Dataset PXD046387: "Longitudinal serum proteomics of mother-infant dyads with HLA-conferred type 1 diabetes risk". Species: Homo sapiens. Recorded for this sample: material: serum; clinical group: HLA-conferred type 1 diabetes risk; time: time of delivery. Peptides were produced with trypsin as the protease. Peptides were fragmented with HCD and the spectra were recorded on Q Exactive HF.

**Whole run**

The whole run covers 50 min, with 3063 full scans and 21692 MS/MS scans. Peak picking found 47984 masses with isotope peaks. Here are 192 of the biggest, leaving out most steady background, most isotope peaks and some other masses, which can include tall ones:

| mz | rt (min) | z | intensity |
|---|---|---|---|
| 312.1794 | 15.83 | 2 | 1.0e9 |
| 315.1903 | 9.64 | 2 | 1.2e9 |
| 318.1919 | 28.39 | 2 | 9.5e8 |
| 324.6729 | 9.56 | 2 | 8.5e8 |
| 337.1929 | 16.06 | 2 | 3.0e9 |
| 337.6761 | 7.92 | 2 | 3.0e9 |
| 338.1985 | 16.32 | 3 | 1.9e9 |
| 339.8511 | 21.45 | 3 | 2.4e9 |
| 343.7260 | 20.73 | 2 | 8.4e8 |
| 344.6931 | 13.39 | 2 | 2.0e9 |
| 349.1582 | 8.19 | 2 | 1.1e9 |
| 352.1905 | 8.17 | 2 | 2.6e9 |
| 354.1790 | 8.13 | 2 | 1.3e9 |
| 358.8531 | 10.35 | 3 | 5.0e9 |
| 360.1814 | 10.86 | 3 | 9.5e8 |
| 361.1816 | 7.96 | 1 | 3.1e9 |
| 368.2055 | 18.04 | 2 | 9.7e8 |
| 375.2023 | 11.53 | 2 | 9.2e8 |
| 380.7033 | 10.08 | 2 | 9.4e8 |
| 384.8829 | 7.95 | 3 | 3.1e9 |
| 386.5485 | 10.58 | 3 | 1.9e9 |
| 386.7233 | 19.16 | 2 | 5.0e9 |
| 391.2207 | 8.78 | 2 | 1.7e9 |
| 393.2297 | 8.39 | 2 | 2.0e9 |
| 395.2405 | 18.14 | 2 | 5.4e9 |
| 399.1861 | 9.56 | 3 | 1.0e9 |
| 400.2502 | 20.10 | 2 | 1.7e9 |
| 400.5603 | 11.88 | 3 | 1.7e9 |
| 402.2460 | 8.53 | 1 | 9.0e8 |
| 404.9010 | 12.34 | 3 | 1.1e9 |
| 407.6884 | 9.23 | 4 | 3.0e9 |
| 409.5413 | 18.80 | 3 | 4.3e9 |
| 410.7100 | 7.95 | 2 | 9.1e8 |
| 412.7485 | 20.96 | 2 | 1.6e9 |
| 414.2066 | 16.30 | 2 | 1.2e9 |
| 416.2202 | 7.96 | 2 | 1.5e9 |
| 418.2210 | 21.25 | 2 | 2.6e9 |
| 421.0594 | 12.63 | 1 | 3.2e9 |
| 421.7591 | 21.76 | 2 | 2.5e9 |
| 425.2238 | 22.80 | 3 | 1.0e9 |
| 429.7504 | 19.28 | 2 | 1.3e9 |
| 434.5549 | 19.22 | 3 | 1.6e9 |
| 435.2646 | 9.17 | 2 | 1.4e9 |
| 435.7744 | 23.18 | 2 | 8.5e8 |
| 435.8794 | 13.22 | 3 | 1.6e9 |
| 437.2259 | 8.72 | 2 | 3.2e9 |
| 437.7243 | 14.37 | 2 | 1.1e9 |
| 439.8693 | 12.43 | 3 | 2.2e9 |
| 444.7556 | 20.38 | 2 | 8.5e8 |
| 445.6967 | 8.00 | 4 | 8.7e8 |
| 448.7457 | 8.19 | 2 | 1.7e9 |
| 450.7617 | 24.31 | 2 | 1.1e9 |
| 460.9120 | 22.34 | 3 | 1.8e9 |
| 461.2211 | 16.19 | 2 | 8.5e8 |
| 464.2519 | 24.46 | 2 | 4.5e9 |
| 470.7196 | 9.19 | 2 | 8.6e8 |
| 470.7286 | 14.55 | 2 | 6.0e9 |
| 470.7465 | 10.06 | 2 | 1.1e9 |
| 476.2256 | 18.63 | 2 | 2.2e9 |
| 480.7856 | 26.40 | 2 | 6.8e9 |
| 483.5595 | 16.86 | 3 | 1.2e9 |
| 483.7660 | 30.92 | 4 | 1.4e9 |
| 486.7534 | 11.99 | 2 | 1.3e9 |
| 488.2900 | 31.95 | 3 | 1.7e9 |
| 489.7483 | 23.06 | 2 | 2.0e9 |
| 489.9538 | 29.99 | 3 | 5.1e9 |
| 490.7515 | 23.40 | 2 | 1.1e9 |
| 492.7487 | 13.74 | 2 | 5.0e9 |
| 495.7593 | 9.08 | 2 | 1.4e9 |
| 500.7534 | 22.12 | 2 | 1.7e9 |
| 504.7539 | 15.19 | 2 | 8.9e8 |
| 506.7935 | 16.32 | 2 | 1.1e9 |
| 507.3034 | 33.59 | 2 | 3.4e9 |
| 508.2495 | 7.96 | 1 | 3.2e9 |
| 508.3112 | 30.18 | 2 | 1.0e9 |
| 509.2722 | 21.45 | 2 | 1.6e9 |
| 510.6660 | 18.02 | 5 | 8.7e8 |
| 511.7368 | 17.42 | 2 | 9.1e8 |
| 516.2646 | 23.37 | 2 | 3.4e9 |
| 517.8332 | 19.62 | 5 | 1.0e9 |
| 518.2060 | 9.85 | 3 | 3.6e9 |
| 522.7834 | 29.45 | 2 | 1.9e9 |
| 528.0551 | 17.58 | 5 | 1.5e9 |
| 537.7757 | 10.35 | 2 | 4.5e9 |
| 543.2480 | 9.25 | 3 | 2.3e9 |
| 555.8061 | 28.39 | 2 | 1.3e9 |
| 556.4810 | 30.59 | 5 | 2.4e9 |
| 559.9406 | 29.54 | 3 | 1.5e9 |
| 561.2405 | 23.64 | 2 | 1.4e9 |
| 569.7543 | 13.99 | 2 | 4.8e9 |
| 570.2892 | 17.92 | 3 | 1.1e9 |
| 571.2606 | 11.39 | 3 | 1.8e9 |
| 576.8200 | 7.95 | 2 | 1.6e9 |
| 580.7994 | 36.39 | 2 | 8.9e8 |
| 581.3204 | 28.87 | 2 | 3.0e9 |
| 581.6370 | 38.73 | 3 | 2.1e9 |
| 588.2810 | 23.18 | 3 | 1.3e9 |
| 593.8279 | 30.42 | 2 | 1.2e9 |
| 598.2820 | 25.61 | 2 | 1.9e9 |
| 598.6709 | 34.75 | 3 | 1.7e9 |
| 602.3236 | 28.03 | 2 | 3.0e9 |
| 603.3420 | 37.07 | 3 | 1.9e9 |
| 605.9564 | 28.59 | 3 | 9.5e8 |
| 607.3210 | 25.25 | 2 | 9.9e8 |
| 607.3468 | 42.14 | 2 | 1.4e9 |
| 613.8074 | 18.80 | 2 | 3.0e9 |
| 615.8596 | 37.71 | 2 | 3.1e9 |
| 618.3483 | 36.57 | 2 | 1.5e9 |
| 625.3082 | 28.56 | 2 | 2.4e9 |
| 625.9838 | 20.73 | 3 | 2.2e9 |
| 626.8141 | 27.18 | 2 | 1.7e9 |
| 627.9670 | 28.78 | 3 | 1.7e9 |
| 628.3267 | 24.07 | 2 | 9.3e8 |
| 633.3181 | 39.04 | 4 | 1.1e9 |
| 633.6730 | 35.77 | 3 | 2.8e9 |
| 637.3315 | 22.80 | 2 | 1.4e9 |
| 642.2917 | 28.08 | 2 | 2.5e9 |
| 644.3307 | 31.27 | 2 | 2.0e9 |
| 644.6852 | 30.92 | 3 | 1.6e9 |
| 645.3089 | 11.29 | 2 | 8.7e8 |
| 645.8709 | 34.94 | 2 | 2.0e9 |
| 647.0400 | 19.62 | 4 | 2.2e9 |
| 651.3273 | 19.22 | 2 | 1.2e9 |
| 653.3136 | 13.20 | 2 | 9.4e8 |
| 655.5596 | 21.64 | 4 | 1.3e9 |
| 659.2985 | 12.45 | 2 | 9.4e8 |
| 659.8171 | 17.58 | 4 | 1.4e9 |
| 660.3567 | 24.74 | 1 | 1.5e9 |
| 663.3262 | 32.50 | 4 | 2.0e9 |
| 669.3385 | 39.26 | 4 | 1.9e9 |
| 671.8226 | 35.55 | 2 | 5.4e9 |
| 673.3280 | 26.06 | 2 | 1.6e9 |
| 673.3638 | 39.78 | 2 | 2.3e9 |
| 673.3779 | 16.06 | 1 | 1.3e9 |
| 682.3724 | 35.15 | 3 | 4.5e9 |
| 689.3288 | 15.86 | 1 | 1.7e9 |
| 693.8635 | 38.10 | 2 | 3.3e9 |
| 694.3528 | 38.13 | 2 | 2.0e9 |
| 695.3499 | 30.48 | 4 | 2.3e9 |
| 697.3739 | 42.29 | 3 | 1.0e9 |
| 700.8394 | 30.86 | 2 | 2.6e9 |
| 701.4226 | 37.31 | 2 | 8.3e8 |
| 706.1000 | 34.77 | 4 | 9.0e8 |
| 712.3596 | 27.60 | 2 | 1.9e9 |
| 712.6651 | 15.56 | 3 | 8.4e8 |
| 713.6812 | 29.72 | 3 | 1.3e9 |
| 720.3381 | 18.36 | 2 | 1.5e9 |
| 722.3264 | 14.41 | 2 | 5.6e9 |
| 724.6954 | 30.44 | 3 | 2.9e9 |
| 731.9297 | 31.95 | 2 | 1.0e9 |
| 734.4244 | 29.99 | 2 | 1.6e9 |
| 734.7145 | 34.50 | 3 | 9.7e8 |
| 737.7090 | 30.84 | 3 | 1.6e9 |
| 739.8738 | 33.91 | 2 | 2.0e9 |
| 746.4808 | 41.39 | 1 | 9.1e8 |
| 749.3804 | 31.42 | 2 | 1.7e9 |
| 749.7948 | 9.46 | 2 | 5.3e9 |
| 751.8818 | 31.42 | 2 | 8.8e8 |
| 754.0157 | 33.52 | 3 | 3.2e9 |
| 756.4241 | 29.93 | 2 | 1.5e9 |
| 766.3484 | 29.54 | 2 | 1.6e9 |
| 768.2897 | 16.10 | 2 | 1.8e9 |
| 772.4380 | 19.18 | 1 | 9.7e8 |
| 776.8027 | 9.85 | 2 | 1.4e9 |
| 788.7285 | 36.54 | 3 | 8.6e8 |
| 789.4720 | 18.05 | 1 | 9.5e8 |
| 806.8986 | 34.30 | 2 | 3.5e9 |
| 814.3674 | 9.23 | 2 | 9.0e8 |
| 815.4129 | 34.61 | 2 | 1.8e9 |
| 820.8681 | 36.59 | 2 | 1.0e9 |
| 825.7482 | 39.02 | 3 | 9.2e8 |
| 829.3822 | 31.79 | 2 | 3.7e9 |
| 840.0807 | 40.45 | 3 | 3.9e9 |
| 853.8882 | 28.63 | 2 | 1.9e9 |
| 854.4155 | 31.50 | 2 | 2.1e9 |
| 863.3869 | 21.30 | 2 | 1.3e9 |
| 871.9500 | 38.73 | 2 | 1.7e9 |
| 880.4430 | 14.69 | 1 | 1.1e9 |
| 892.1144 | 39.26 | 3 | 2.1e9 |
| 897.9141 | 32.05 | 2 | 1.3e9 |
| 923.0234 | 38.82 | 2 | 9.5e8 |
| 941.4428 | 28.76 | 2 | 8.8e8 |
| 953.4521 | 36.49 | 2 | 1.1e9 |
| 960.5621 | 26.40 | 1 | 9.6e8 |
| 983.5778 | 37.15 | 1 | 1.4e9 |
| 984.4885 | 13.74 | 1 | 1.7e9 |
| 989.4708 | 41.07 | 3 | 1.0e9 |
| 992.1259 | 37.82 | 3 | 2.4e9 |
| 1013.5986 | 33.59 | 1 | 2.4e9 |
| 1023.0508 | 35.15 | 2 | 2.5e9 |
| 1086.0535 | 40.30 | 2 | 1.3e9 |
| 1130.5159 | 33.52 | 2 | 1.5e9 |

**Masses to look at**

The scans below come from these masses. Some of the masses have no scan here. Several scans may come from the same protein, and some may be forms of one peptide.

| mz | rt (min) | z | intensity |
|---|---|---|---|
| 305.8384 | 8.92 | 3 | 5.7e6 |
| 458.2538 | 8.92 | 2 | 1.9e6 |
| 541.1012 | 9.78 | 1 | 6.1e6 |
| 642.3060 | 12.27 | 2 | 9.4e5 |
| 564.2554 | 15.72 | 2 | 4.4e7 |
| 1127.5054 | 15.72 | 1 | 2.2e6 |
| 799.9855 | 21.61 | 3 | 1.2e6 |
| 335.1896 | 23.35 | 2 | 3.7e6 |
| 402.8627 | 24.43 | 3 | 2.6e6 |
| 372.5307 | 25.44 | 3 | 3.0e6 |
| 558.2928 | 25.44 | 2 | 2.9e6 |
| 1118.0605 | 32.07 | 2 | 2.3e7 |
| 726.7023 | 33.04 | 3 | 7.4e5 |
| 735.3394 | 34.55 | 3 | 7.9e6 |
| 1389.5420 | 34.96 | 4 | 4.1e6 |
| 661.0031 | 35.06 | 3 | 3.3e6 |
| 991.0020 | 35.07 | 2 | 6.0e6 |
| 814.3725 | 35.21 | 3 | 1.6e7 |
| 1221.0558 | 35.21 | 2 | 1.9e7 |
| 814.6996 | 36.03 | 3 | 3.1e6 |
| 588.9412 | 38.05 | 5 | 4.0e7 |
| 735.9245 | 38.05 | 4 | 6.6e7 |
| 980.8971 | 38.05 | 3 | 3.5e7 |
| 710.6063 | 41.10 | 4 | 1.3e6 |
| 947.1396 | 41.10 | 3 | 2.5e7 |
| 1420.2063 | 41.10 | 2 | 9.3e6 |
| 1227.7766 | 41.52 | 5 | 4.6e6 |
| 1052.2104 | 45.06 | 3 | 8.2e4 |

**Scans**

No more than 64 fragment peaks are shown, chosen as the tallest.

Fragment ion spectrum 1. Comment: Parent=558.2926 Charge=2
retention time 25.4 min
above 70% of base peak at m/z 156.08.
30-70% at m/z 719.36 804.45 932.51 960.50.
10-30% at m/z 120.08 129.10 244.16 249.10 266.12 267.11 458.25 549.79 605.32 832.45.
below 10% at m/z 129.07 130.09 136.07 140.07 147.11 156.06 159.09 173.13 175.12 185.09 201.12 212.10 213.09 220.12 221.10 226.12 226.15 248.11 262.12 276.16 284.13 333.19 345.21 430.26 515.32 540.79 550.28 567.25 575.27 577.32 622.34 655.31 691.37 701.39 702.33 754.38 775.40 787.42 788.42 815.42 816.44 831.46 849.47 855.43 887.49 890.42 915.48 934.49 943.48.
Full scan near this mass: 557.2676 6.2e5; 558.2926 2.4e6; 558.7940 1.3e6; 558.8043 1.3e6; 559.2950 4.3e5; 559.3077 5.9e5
Assignment: RLGMFNIQH [0.99]
Labelled peaks:
156.08  y1
719.36  b6
804.45  a7
960.50  b8
932.51  a8
832.45  b7
267.11  y2-NH3
458.25  b4
605.32  b5
120.08  F immonium
266.12  y2-H2O
943.48  b8-NH3
691.37  a6
702.33  b6-NH3
284.13  y2
262.12  int(FN)
577.32  a5
815.42  b7-NH3
430.26  a4

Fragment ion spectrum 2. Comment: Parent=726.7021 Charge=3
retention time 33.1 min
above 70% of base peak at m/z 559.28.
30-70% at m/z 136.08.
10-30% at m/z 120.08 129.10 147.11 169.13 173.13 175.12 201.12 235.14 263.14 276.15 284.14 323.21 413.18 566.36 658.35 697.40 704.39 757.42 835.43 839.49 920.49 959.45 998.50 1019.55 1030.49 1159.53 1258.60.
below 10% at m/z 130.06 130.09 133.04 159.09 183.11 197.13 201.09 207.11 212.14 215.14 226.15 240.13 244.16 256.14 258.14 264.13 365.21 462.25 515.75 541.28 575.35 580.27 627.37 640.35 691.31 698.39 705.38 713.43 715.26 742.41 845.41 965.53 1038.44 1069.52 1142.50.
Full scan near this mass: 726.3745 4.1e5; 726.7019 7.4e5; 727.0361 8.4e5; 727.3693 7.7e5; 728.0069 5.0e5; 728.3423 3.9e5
Assignment: KLGQSLDCNAEVYVVPWEK [0.99]
Labelled peaks:
559.28  y4
136.08  Y immonium
920.49  y7
658.35  y5
129.10  y1-H2O
1159.53  b11
757.42  y6
201.12  int(SL)
235.14  int(VY-CO)
173.13  int(SL-CO)
1030.49  b10
413.18  int(PWE)
959.45  b9
1258.60  b12
284.14  int(PW)
263.14  int(VY)
1019.55  y8
147.11  y1
276.15  y2
169.13  int(VP-CO)
159.09  W immonium
742.41  b7
256.14  int(PW-CO)
197.13  int(VP)
845.41  b8
515.75  b10++
541.28  y4-H2O
130.09  y1-NH3
258.14  y2-H2O
201.09  int(AE)
580.27  b11++
183.11  int(SL-H2O)
1142.50  b11-NH3
640.35  y5-H2O
627.37  b6

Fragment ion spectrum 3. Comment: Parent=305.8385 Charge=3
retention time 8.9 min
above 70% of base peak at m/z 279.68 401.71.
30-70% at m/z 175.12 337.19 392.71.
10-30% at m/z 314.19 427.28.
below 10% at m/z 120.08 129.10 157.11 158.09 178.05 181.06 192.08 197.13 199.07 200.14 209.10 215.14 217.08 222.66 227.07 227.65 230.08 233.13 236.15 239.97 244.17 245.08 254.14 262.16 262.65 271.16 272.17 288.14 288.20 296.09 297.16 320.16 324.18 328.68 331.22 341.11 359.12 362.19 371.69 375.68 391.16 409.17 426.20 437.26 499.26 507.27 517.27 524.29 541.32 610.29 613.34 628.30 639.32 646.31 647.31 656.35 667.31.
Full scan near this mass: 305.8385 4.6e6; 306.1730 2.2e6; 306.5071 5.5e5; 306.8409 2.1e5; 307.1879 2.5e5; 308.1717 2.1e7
Assignment: LEDNIRR [0.99]
Labelled peaks:
401.71  y6++
279.68  y4++
337.19  y5++
175.12  y1
392.71  y6-H2O++
314.19  y2-NH3
427.28  y3-NH3
215.14  a2
271.16  y4-NH3++
541.32  y4-NH3
227.07  int(ED-H2O)
341.11  int(EDN-H2O)
656.35  y5-NH3
222.66  y3++
328.68  y5-NH3++
230.08  int(DN)
158.09  y1-NH3
245.08  int(ED)
359.12  int(EDN)
217.08  int(ED-CO)
331.22  y2
157.11  y1-H2O
499.26  int(DNIR)
362.19  b6-H2O++

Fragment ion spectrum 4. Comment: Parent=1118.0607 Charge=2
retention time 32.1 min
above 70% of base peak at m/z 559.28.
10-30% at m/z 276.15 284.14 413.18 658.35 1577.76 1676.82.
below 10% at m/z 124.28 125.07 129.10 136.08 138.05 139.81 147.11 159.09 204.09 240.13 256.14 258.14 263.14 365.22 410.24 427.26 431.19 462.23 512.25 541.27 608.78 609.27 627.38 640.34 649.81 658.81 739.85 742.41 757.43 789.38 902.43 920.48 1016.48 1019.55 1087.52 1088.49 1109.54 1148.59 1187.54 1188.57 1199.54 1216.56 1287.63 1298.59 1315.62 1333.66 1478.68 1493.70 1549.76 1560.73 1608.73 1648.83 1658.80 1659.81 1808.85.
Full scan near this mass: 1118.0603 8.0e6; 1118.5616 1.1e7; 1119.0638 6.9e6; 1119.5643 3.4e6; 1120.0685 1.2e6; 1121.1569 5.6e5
Compared with scan 2, this peptide measures about 57.02 Da heavier. The peaks in common include that scan's b7, y1, y2, y4, y5, y6, y7 and y8. Moved by the same mass, divided by the ion's charge: scan 2's b8 to 902.43, b9 to 1016.48, b10 to 1087.52, b11 to 1216.56, b11++ to 608.78.
Assignment: KLGQSLDC[Carbamidomethyl]NAEVYVVPWEK [0.99]
Labelled peaks:
559.28  y4
1676.82  b15
413.18  int(PWE)
284.14  int(PW)
658.35  y5
276.15  y2
1577.76  b14
1315.62  b12
462.23  y3
742.41  b7
258.14  y2-H2O
129.10  y1-H2O
1216.56  b11
1478.68  b13
256.14  int(PW-CO)
920.48  y7
541.27  y4-H2O
136.08  Y immonium
608.78  b11++
757.43  y6
739.85  b13++
1087.52  b10
1659.81  b15-NH3
627.38  b6
1109.54  parent-NH3++
147.11  y1
1493.70  y12
1608.73  y13
1016.48  b9
263.14  int(VY)
902.43  b8
1648.83  a15
640.34  y5-H2O
1658.80  b15-H2O
1019.55  y8
1148.59  y9
410.24  b4-NH3
1549.76  a14
1298.59  b12-NH3
1560.73  b14-NH3
512.25  int(VPWE)
1287.63  a12
1808.85  y15
427.26  b4
1199.54  b11-NH3
789.38  b14++
159.09  W immonium
649.81  b12-NH3++

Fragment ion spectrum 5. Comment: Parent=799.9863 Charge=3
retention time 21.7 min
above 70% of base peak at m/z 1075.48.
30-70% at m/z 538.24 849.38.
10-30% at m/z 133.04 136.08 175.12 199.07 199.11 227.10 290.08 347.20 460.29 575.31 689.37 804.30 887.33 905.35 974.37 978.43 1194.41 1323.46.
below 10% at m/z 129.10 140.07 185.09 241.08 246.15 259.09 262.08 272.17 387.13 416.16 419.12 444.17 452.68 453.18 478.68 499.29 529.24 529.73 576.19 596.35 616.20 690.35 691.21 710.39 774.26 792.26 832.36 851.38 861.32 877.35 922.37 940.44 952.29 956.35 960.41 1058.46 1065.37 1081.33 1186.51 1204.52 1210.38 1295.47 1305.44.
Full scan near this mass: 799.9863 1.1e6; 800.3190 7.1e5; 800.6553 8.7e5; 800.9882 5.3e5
Assignment: IPGTC[Carbamidomethyl]C[Carbamidomethyl]DTC[Carbamidomethyl]EEPEC[Carbamidomethyl]NDITAR [0.99]
Labelled peaks:
1075.48  y9
538.24  y9++
849.38  y7
978.43  y8
347.20  y3
227.10  int(EP)
460.29  y4
1323.46  b11
905.35  b8
1194.41  b10
133.04  C(cam) immonium
199.11  int(EP-CO)
175.12  y1
887.33  b8-H2O
804.30  b7
290.08  int(C[Carbamidomethyl]E)
575.31  y5
691.21  int(PGTC[Carbamidomethyl]C[Carbamidomethyl]D)
1065.37  b9
529.24  b5
259.09  int(EE)
241.08  int(EE-H2O)
616.20  int(PEC[Carbamidomethyl]ND)
246.15  y2
1204.52  y10
960.41  y8-H2O
419.12  int(C[Carbamidomethyl]EE)
1305.44  b11-H2O
1186.51  y10-H2O
1058.46  y9-NH3
832.36  y7-NH3
877.35  a8
1295.47  a11
416.16  int(PGTC[Carbamidomethyl])
529.73  y9-NH3++
262.08  int(TC[Carbamidomethyl])
576.19  int(PGTC[Carbamidomethyl]C[Carbamidomethyl])

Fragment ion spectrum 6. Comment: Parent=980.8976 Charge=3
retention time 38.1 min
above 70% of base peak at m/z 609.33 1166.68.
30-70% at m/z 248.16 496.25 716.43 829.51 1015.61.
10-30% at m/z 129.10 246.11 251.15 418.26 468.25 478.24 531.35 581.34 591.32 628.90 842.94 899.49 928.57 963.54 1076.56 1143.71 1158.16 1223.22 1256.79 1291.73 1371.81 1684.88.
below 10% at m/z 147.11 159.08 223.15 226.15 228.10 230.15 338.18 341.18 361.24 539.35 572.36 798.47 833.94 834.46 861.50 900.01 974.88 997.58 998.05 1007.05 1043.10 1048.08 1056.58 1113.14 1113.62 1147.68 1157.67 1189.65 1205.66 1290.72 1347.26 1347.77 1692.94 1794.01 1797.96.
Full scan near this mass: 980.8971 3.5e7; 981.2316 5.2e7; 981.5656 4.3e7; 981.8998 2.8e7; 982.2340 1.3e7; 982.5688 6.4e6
Assignment: SASLHLPKLSITGTYDLKSVLGQLGITK [0.99]
Labelled peaks:
609.33  b6
1166.68  y22++
1015.61  y10
496.25  b5
716.43  y7
248.16  y2
829.51  y8
842.94  b16++
468.25  a5
129.10  y1-H2O
418.26  y4
581.34  a6
1143.71  y11
591.32  b6-H2O
928.57  y9
251.15  int(LH)
1223.22  y23++
531.35  y5
1158.16  y22-NH3++
1291.73  y24++
1256.79  y12
246.11  b3
1371.81  y13
963.54  b18++
899.49  b17++
1684.88  b16
478.24  b5-H2O
628.90  y12++
998.05  b19-H2O++
1290.72  b25++
1157.67  y22-H2O++
147.11  y1
572.36  y11++
1147.68  b11
223.15  int(LH-CO)
228.10  b3-H2O
1113.14  b21++
974.88  parent-H2O+++
1048.08  b20-NH3++
341.18  b4-H2O
1007.05  b19++
361.24  y3
230.15  y2-H2O
1347.26  b26++
1797.96  b17
226.15  int(PK)
1794.01  y17
539.35  int(PKLSI)
159.08  b2
1692.94  y16
833.94  b16-H2O++
338.18  int(SLH)
1205.66  b23++
1056.58  b20++

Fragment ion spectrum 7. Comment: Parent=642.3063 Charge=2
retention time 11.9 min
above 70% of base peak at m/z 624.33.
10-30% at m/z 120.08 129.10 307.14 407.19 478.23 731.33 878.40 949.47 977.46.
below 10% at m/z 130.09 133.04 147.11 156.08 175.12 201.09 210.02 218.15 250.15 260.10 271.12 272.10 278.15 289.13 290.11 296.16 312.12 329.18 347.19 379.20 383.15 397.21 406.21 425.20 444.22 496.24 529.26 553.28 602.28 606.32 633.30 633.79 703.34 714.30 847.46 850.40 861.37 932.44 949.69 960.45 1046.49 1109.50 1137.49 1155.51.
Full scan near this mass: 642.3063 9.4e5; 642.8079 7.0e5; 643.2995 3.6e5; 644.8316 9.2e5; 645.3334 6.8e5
Assignment: RTGESAEFVC[Carbamidomethyl]K [0.99]
Labelled peaks:
307.14  y2
731.33  b7
949.47  a9
878.40  b8
977.46  b9
120.08  F immonium
129.10  y1-H2O
147.11  y1
133.04  C(cam) immonium
130.09  y1-NH3
289.13  y2-H2O
1137.49  b10
850.40  a8
406.21  y3
290.11  y2-NH3
602.28  b6
1109.50  a10
633.79  parent-NH3++
553.28  y4
703.34  a7
444.22  b4
714.30  b7-NH3
633.30  parent-H2O++
861.37  b8-NH3

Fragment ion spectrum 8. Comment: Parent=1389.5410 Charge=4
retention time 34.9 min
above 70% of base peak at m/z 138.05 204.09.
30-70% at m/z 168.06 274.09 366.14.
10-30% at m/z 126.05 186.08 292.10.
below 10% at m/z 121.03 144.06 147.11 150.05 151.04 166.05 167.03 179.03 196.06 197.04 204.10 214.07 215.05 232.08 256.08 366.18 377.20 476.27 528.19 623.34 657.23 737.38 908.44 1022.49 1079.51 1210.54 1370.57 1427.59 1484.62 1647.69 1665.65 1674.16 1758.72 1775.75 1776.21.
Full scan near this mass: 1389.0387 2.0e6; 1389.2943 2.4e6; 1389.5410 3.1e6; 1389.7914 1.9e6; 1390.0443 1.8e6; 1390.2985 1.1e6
Assignment: unknown

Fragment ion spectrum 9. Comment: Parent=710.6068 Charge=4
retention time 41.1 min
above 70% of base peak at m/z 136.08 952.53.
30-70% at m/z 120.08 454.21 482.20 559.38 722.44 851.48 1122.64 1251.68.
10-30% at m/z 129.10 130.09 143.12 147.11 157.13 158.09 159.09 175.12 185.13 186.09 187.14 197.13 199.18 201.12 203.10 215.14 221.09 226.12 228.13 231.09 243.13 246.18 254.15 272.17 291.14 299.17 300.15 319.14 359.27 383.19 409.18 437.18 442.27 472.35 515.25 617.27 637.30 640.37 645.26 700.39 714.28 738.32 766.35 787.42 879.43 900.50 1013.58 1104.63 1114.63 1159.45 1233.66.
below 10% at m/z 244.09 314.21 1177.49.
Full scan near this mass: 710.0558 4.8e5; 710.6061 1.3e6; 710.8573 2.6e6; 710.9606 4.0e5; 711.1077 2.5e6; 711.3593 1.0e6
Assignment: YGGGFYSTQDTINAIEGLTEYSLLVK [0.99]
Labelled peaks:
136.08  Y immonium
952.53  y8
722.44  y6
120.08  F immonium
851.48  y7
1122.64  y10
454.21  a5
482.20  b5
1251.68  y11
559.38  y5
299.17  int(INA)
147.11  y1
645.26  b6
617.27  a6
246.18  y2
157.13  int(AI-CO)
215.14  int(TI)
243.13  int(IE)
129.10  y1-H2O
359.27  y3
186.09  int(NA)
1233.66  y11-H2O
185.13  int(AI)
231.09  int(TE)
130.09  y1-NH3
228.13  int(IN)
201.12  int(SL)
300.15  int(IEG)
158.09  int(NA-CO)
221.09  b2
187.14  int(TI-CO)
203.10  int(TE-CO)
197.13  int(TI-H2O)
472.35  y4
319.14  int(GGGF)
1104.63  y10-H2O
714.28  b7-H2O
1177.49  b11
314.21  int(SLL)
244.09  int(QD)

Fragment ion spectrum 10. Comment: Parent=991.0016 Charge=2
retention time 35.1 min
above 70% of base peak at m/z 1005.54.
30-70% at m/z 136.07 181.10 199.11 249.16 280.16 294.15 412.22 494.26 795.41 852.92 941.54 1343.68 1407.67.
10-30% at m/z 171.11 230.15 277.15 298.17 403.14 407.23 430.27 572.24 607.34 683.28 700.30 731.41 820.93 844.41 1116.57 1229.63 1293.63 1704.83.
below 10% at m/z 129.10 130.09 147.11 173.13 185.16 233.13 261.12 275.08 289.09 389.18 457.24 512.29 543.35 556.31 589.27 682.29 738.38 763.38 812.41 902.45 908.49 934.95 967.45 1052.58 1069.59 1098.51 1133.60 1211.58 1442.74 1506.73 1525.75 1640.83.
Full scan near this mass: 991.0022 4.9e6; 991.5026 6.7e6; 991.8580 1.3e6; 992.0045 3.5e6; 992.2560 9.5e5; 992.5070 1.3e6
Assignment: IYPTVNC[Carbamidomethyl]QPLGMISLM[Oxidation]K [0.99]
Labelled peaks:
1005.54  y9
941.54  y9-CH4SO
249.16  a2
494.26  y4
181.10  int(PT-H2O)
852.92  y15++
280.16  int(PTV-H2O)
199.11  int(PT)
136.07  Y immonium
1407.67  y12
412.22  int(PTVN)
795.41  y7
294.15  y2
1343.68  y12-CH4SO
820.93  y15-CH4SO++
700.30  int(PTVNC[Carbamidomethyl]Q)
277.15  b2
171.11  int(LG)
298.17  int(PTV)
607.34  y5
430.27  y4-CH4SO
1293.63  y11
731.41  y7-CH4SO
1116.57  y10-NH3
407.23  y3
1229.63  y11-CH4SO
403.14  int(NC[Carbamidomethyl]Q)
572.24  int(PTVNC[Carbamidomethyl])
1704.83  y15
844.41  y15-NH3++
230.15  y2-CH4SO
1133.60  y10
147.11  y1
457.24  b4-H2O
1506.73  y13
543.35  y5-CH4SO
1442.74  y13-CH4SO
129.10  y1-H2O
275.08  int(NC[Carbamidomethyl])
512.29  int(PLGMI)
738.38  y6
289.09  int(C[Carbamidomethyl]Q)
261.12  int(YP)
233.13  int(YP-CO)
130.09  y1-NH3
908.49  y8
556.31  b5-H2O

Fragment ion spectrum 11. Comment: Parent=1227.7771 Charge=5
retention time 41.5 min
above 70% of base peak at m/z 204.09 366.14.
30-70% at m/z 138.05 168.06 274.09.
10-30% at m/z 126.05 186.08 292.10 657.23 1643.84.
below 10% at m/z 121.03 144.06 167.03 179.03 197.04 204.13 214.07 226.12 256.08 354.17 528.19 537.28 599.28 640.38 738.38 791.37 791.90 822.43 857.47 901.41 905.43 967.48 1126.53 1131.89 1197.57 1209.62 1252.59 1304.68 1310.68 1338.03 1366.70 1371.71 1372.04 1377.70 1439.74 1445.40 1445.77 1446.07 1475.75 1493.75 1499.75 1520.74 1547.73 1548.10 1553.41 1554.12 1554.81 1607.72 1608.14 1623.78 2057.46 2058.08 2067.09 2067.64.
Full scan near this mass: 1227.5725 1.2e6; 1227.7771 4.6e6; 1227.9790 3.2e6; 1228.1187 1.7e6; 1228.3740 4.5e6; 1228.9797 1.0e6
Assignment: none found

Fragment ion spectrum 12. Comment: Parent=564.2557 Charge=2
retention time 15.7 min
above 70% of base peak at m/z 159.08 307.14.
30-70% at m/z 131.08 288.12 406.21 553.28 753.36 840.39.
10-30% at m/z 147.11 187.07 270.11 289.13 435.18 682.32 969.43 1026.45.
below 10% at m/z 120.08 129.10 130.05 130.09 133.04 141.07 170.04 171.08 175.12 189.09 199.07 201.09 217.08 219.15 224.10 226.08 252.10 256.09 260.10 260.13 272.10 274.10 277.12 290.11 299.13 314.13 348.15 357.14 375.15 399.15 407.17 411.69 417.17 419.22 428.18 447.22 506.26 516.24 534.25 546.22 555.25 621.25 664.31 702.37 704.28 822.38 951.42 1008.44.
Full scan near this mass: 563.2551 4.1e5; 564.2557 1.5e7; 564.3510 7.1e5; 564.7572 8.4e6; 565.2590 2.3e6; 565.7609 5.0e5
Against scan 7, this peptide measures about 156.10 Da lighter. Recurring here: that scan's y1, y2, y3 and y4. Shifted by that mass: scan 7's b4 to 288.12 (b3 here).
Assignment: TGESAEFVC[Carbamidomethyl]K [0.99]
Labelled peaks:
307.14  y2
159.08  b2
840.39  y7
553.28  y4
288.12  b3
406.21  y3
131.08  a2
753.36  y6
682.32  y5
187.07  int(GE)
1026.45  y9
969.43  y8
147.11  y1
270.11  b3-H2O
289.13  y2-H2O
435.18  int(SAEF)
129.10  y1-H2O
277.12  int(EF)
217.08  int(ES)
201.09  int(AE)
348.15  int(AEF)
664.31  y5-H2O
199.07  int(ES-H2O)
141.07  b2-H2O
290.11  y2-NH3
130.09  y1-NH3
274.10  int(GES)
951.42  y8-H2O
133.04  C(cam) immonium
256.09  int(GES-H2O)
357.14  b4-H2O
260.10  int(VC[Carbamidomethyl])
428.18  b5-H2O
375.15  b4
260.13  a3
407.17  int(FVC[Carbamidomethyl])
189.09  int(ES-CO)
704.28  b7-H2O
1008.44  y9-H2O
120.08  F immonium
822.38  y7-H2O
555.25  parent-H2O++
411.69  y7-H2O++

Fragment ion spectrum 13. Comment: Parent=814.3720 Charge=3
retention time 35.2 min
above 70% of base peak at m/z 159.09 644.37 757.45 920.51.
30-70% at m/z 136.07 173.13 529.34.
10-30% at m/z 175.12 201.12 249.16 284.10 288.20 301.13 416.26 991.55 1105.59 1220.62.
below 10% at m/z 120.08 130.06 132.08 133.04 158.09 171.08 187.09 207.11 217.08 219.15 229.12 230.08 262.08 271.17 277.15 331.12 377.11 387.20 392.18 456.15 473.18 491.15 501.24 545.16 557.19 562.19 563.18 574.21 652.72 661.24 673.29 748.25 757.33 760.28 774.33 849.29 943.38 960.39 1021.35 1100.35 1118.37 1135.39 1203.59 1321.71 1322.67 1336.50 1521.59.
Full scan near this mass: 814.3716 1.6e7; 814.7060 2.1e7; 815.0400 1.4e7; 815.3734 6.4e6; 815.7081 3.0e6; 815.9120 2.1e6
Assignment: SLWNGDTGEC[Carbamidomethyl]TDNAYIDIQLR [0.99]
Labelled peaks:
757.45  y6
644.37  y5
920.51  y7
159.09  W immonium
529.34  y4
136.07  Y immonium
173.13  a2
991.55  y8
416.26  y3
175.12  y1
1105.59  y9
201.12  b2
1220.62  y10
249.16  int(YI-CO)
301.13  int(WN)
288.20  y2
387.20  b3
501.24  b4
133.04  C(cam) immonium
1521.59  b14
230.08  int(DN)
158.09  y1-NH3
473.18  int(WNGD)
491.15  int(C[Carbamidomethyl]TDN)
377.11  int(C[Carbamidomethyl]TD)
960.39  b9
943.38  b9-NH3
217.08  int(DT)
331.12  int(TDN)
774.33  b7
1203.59  y10-NH3
271.17  y2-NH3
229.12  int(ID)
673.29  b6
262.08  int(C[Carbamidomethyl]T)
392.18  int(YID)
1336.50  b12
277.15  int(YI)

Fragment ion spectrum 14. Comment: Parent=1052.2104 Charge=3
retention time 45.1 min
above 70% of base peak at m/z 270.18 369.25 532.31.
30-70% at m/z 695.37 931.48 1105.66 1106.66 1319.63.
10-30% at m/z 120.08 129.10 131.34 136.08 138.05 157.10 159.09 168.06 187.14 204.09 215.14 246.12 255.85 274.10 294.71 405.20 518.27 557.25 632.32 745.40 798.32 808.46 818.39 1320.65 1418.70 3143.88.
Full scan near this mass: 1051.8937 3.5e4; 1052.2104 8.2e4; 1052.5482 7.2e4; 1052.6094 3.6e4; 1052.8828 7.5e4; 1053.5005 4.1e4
Assignment: [Carbamyl]-LLVYYIVTGEQTAELVSDSVWLNIEEK [0.90]
Labelled peaks:
270.18  b2
369.25  b3
532.31  b4
695.37  b5
931.48  y7
1319.63  y11
632.32  y5
808.46  b6
157.10  b1
129.10  a1
745.40  y6
136.08  Y immonium
405.20  y3
1418.70  y12
159.09  W immonium
518.27  y4

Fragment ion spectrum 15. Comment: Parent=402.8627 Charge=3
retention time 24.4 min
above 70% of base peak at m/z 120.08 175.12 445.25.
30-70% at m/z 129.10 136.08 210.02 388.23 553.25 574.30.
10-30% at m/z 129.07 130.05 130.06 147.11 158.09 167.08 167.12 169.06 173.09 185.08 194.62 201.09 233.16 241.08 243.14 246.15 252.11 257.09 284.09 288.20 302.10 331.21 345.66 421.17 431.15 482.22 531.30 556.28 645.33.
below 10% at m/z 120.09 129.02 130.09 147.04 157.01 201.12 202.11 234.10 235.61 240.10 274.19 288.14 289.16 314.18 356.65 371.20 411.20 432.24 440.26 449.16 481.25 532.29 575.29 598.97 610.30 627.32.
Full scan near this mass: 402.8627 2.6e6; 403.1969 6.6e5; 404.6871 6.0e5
Assignment: EGDFLAEGGGVR [0.99]
Labelled peaks:
445.25  y5
120.08  F immonium
175.12  y1
388.23  y4
574.30  y6
556.28  y6-H2O
331.21  y3
431.15  b4-H2O
284.09  b3-H2O
302.10  b3
158.09  y1-NH3
645.33  y7
173.09  int(AE-CO)
194.62  y4++
421.17  a4
201.09  int(AE)
169.06  b2-H2O
627.32  y7-H2O
274.19  y2
314.18  y3-NH3
449.16  b4
371.20  y4-NH3

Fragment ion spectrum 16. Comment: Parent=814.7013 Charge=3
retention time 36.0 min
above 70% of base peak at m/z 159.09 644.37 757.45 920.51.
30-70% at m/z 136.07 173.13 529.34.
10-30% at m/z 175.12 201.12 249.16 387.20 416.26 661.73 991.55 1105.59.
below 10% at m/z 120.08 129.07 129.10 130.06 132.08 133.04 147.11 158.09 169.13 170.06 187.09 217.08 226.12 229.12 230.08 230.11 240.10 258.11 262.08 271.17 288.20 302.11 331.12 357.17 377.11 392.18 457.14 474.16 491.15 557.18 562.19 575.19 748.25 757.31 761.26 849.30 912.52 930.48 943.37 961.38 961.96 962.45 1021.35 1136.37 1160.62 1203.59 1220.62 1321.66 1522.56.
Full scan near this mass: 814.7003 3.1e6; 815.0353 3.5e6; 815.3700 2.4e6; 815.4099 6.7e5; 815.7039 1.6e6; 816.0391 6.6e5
Compared with scan 13, the neutral mass is about 0.99 Da heavier. Shared peaks include that scan's y3, y4, y5, y6, y7, y8, y9 and y10. Moved by the same mass: that scan's b9 to 961.38, b14 to 1522.56.
Assignment: SLWN[Deamidated]GDTGEC[Carbamidomethyl]TDNAYIDIQLR [0.95]
Labelled peaks:
757.45  y6
644.37  y5
159.09  W immonium
920.51  y7
529.34  y4
136.07  Y immonium
173.13  a2
991.55  y8
175.12  y1
416.26  y3
201.12  b2
1105.59  y9
387.20  b3
288.20  y2
474.16  int(WN[Deamidated]GD)
1220.62  y10
133.04  C(cam) immonium
230.08  int(DN)
158.09  y1-NH3
491.15  int(C[Carbamidomethyl]TDN)
1522.56  b14
757.31  b7-H2O
217.08  int(DT)
229.12  int(ID)
943.37  b9-H2O
1321.66  y11
392.18  int(YID)
262.08  int(C[Carbamidomethyl]T)
302.11  int(WN[Deamidated])
961.38  b9
377.11  int(C[Carbamidomethyl]TD)
331.12  int(TDN)
357.17  int(DIQ)
271.17  y2-NH3
1203.59  y10-NH3

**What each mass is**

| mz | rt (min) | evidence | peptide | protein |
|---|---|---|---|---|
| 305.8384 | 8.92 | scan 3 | LEDNIRR | APOL1 |
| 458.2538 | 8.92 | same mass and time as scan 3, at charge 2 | LEDNIRR | APOL1 |
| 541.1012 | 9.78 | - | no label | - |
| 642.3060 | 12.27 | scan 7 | RTGESAEFVC[Carbamidomethyl]K | CFHR1 |
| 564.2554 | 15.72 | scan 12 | TGESAEFVC[Carbamidomethyl]K | CFHR1 |
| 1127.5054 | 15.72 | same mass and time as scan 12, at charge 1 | TGESAEFVC[Carbamidomethyl]K | CFHR1 |
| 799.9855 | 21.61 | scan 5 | IPGTC[Carbamidomethyl]C[Carbamidomethyl]DTC[Carbamidomethyl]EEPEC[Carbamidomethyl]NDITAR | VWF |
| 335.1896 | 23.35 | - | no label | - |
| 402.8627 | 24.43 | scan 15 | EGDFLAEGGGVR | FGA |
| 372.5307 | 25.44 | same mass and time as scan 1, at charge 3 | RLGMFNIQH | SERPINA1 |
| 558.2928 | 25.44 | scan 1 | RLGMFNIQH | SERPINA1 |
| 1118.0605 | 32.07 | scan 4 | KLGQSLDC[Carbamidomethyl]NAEVYVVPWEK | KNG1 |
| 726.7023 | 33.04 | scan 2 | KLGQSLDCNAEVYVVPWEK | KNG1 |
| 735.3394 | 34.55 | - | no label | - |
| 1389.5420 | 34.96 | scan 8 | no label | - |
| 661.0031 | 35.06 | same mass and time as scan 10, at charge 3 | IYPTVNC[Carbamidomethyl]QPLGMISLM[Oxidation]K | KNG1 |
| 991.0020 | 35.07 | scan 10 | IYPTVNC[Carbamidomethyl]QPLGMISLM[Oxidation]K | KNG1 |
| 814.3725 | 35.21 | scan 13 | SLWNGDTGEC[Carbamidomethyl]TDNAYIDIQLR | KNG1 |
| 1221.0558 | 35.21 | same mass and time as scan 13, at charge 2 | SLWNGDTGEC[Carbamidomethyl]TDNAYIDIQLR | KNG1 |
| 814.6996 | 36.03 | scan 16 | SLWN[Deamidated]GDTGEC[Carbamidomethyl]TDNAYIDIQLR | KNG1 |
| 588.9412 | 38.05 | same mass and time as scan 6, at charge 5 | SASLHLPKLSITGTYDLKSVLGQLGITK | SERPINA1 |
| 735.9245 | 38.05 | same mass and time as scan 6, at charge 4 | SASLHLPKLSITGTYDLKSVLGQLGITK | SERPINA1 |
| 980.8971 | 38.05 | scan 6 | SASLHLPKLSITGTYDLKSVLGQLGITK | SERPINA1 |
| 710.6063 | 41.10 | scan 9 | YGGGFYSTQDTINAIEGLTEYSLLVK | C5 |
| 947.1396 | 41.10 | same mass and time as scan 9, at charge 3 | YGGGFYSTQDTINAIEGLTEYSLLVK | C5 |
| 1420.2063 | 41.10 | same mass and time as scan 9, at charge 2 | YGGGFYSTQDTINAIEGLTEYSLLVK | C5 |
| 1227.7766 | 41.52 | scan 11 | no label | - |
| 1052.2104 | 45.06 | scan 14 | [Carbamyl]-LLVYYIVTGEQTAELVSDSVWLNIEEK | C5 |

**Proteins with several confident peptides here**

- Scans 1 and 6: 2 peptides of Alpha-1-antitrypsin (SERPINA1, P01009). These scans cover residues 247-255 and 307-334 of its 418 residues.
- Scans 2, 4, 10, 13 and 16: 3 peptides of Kininogen-1 (KNG1, P01042). These scans cover residues 220-240, 344-362 and 364-380 of its 644 residues.
- Scans 7 and 12: 2 peptides of Complement factor H-related protein 1 (CFHR1, Q03591). These scans cover residues 291-301 of its 330 residues.
- Scans 9 and 14: 2 peptides of Complement C5 (C5, P01031). These scans cover residues 540-566 and 1280-1305 of its 1676 residues.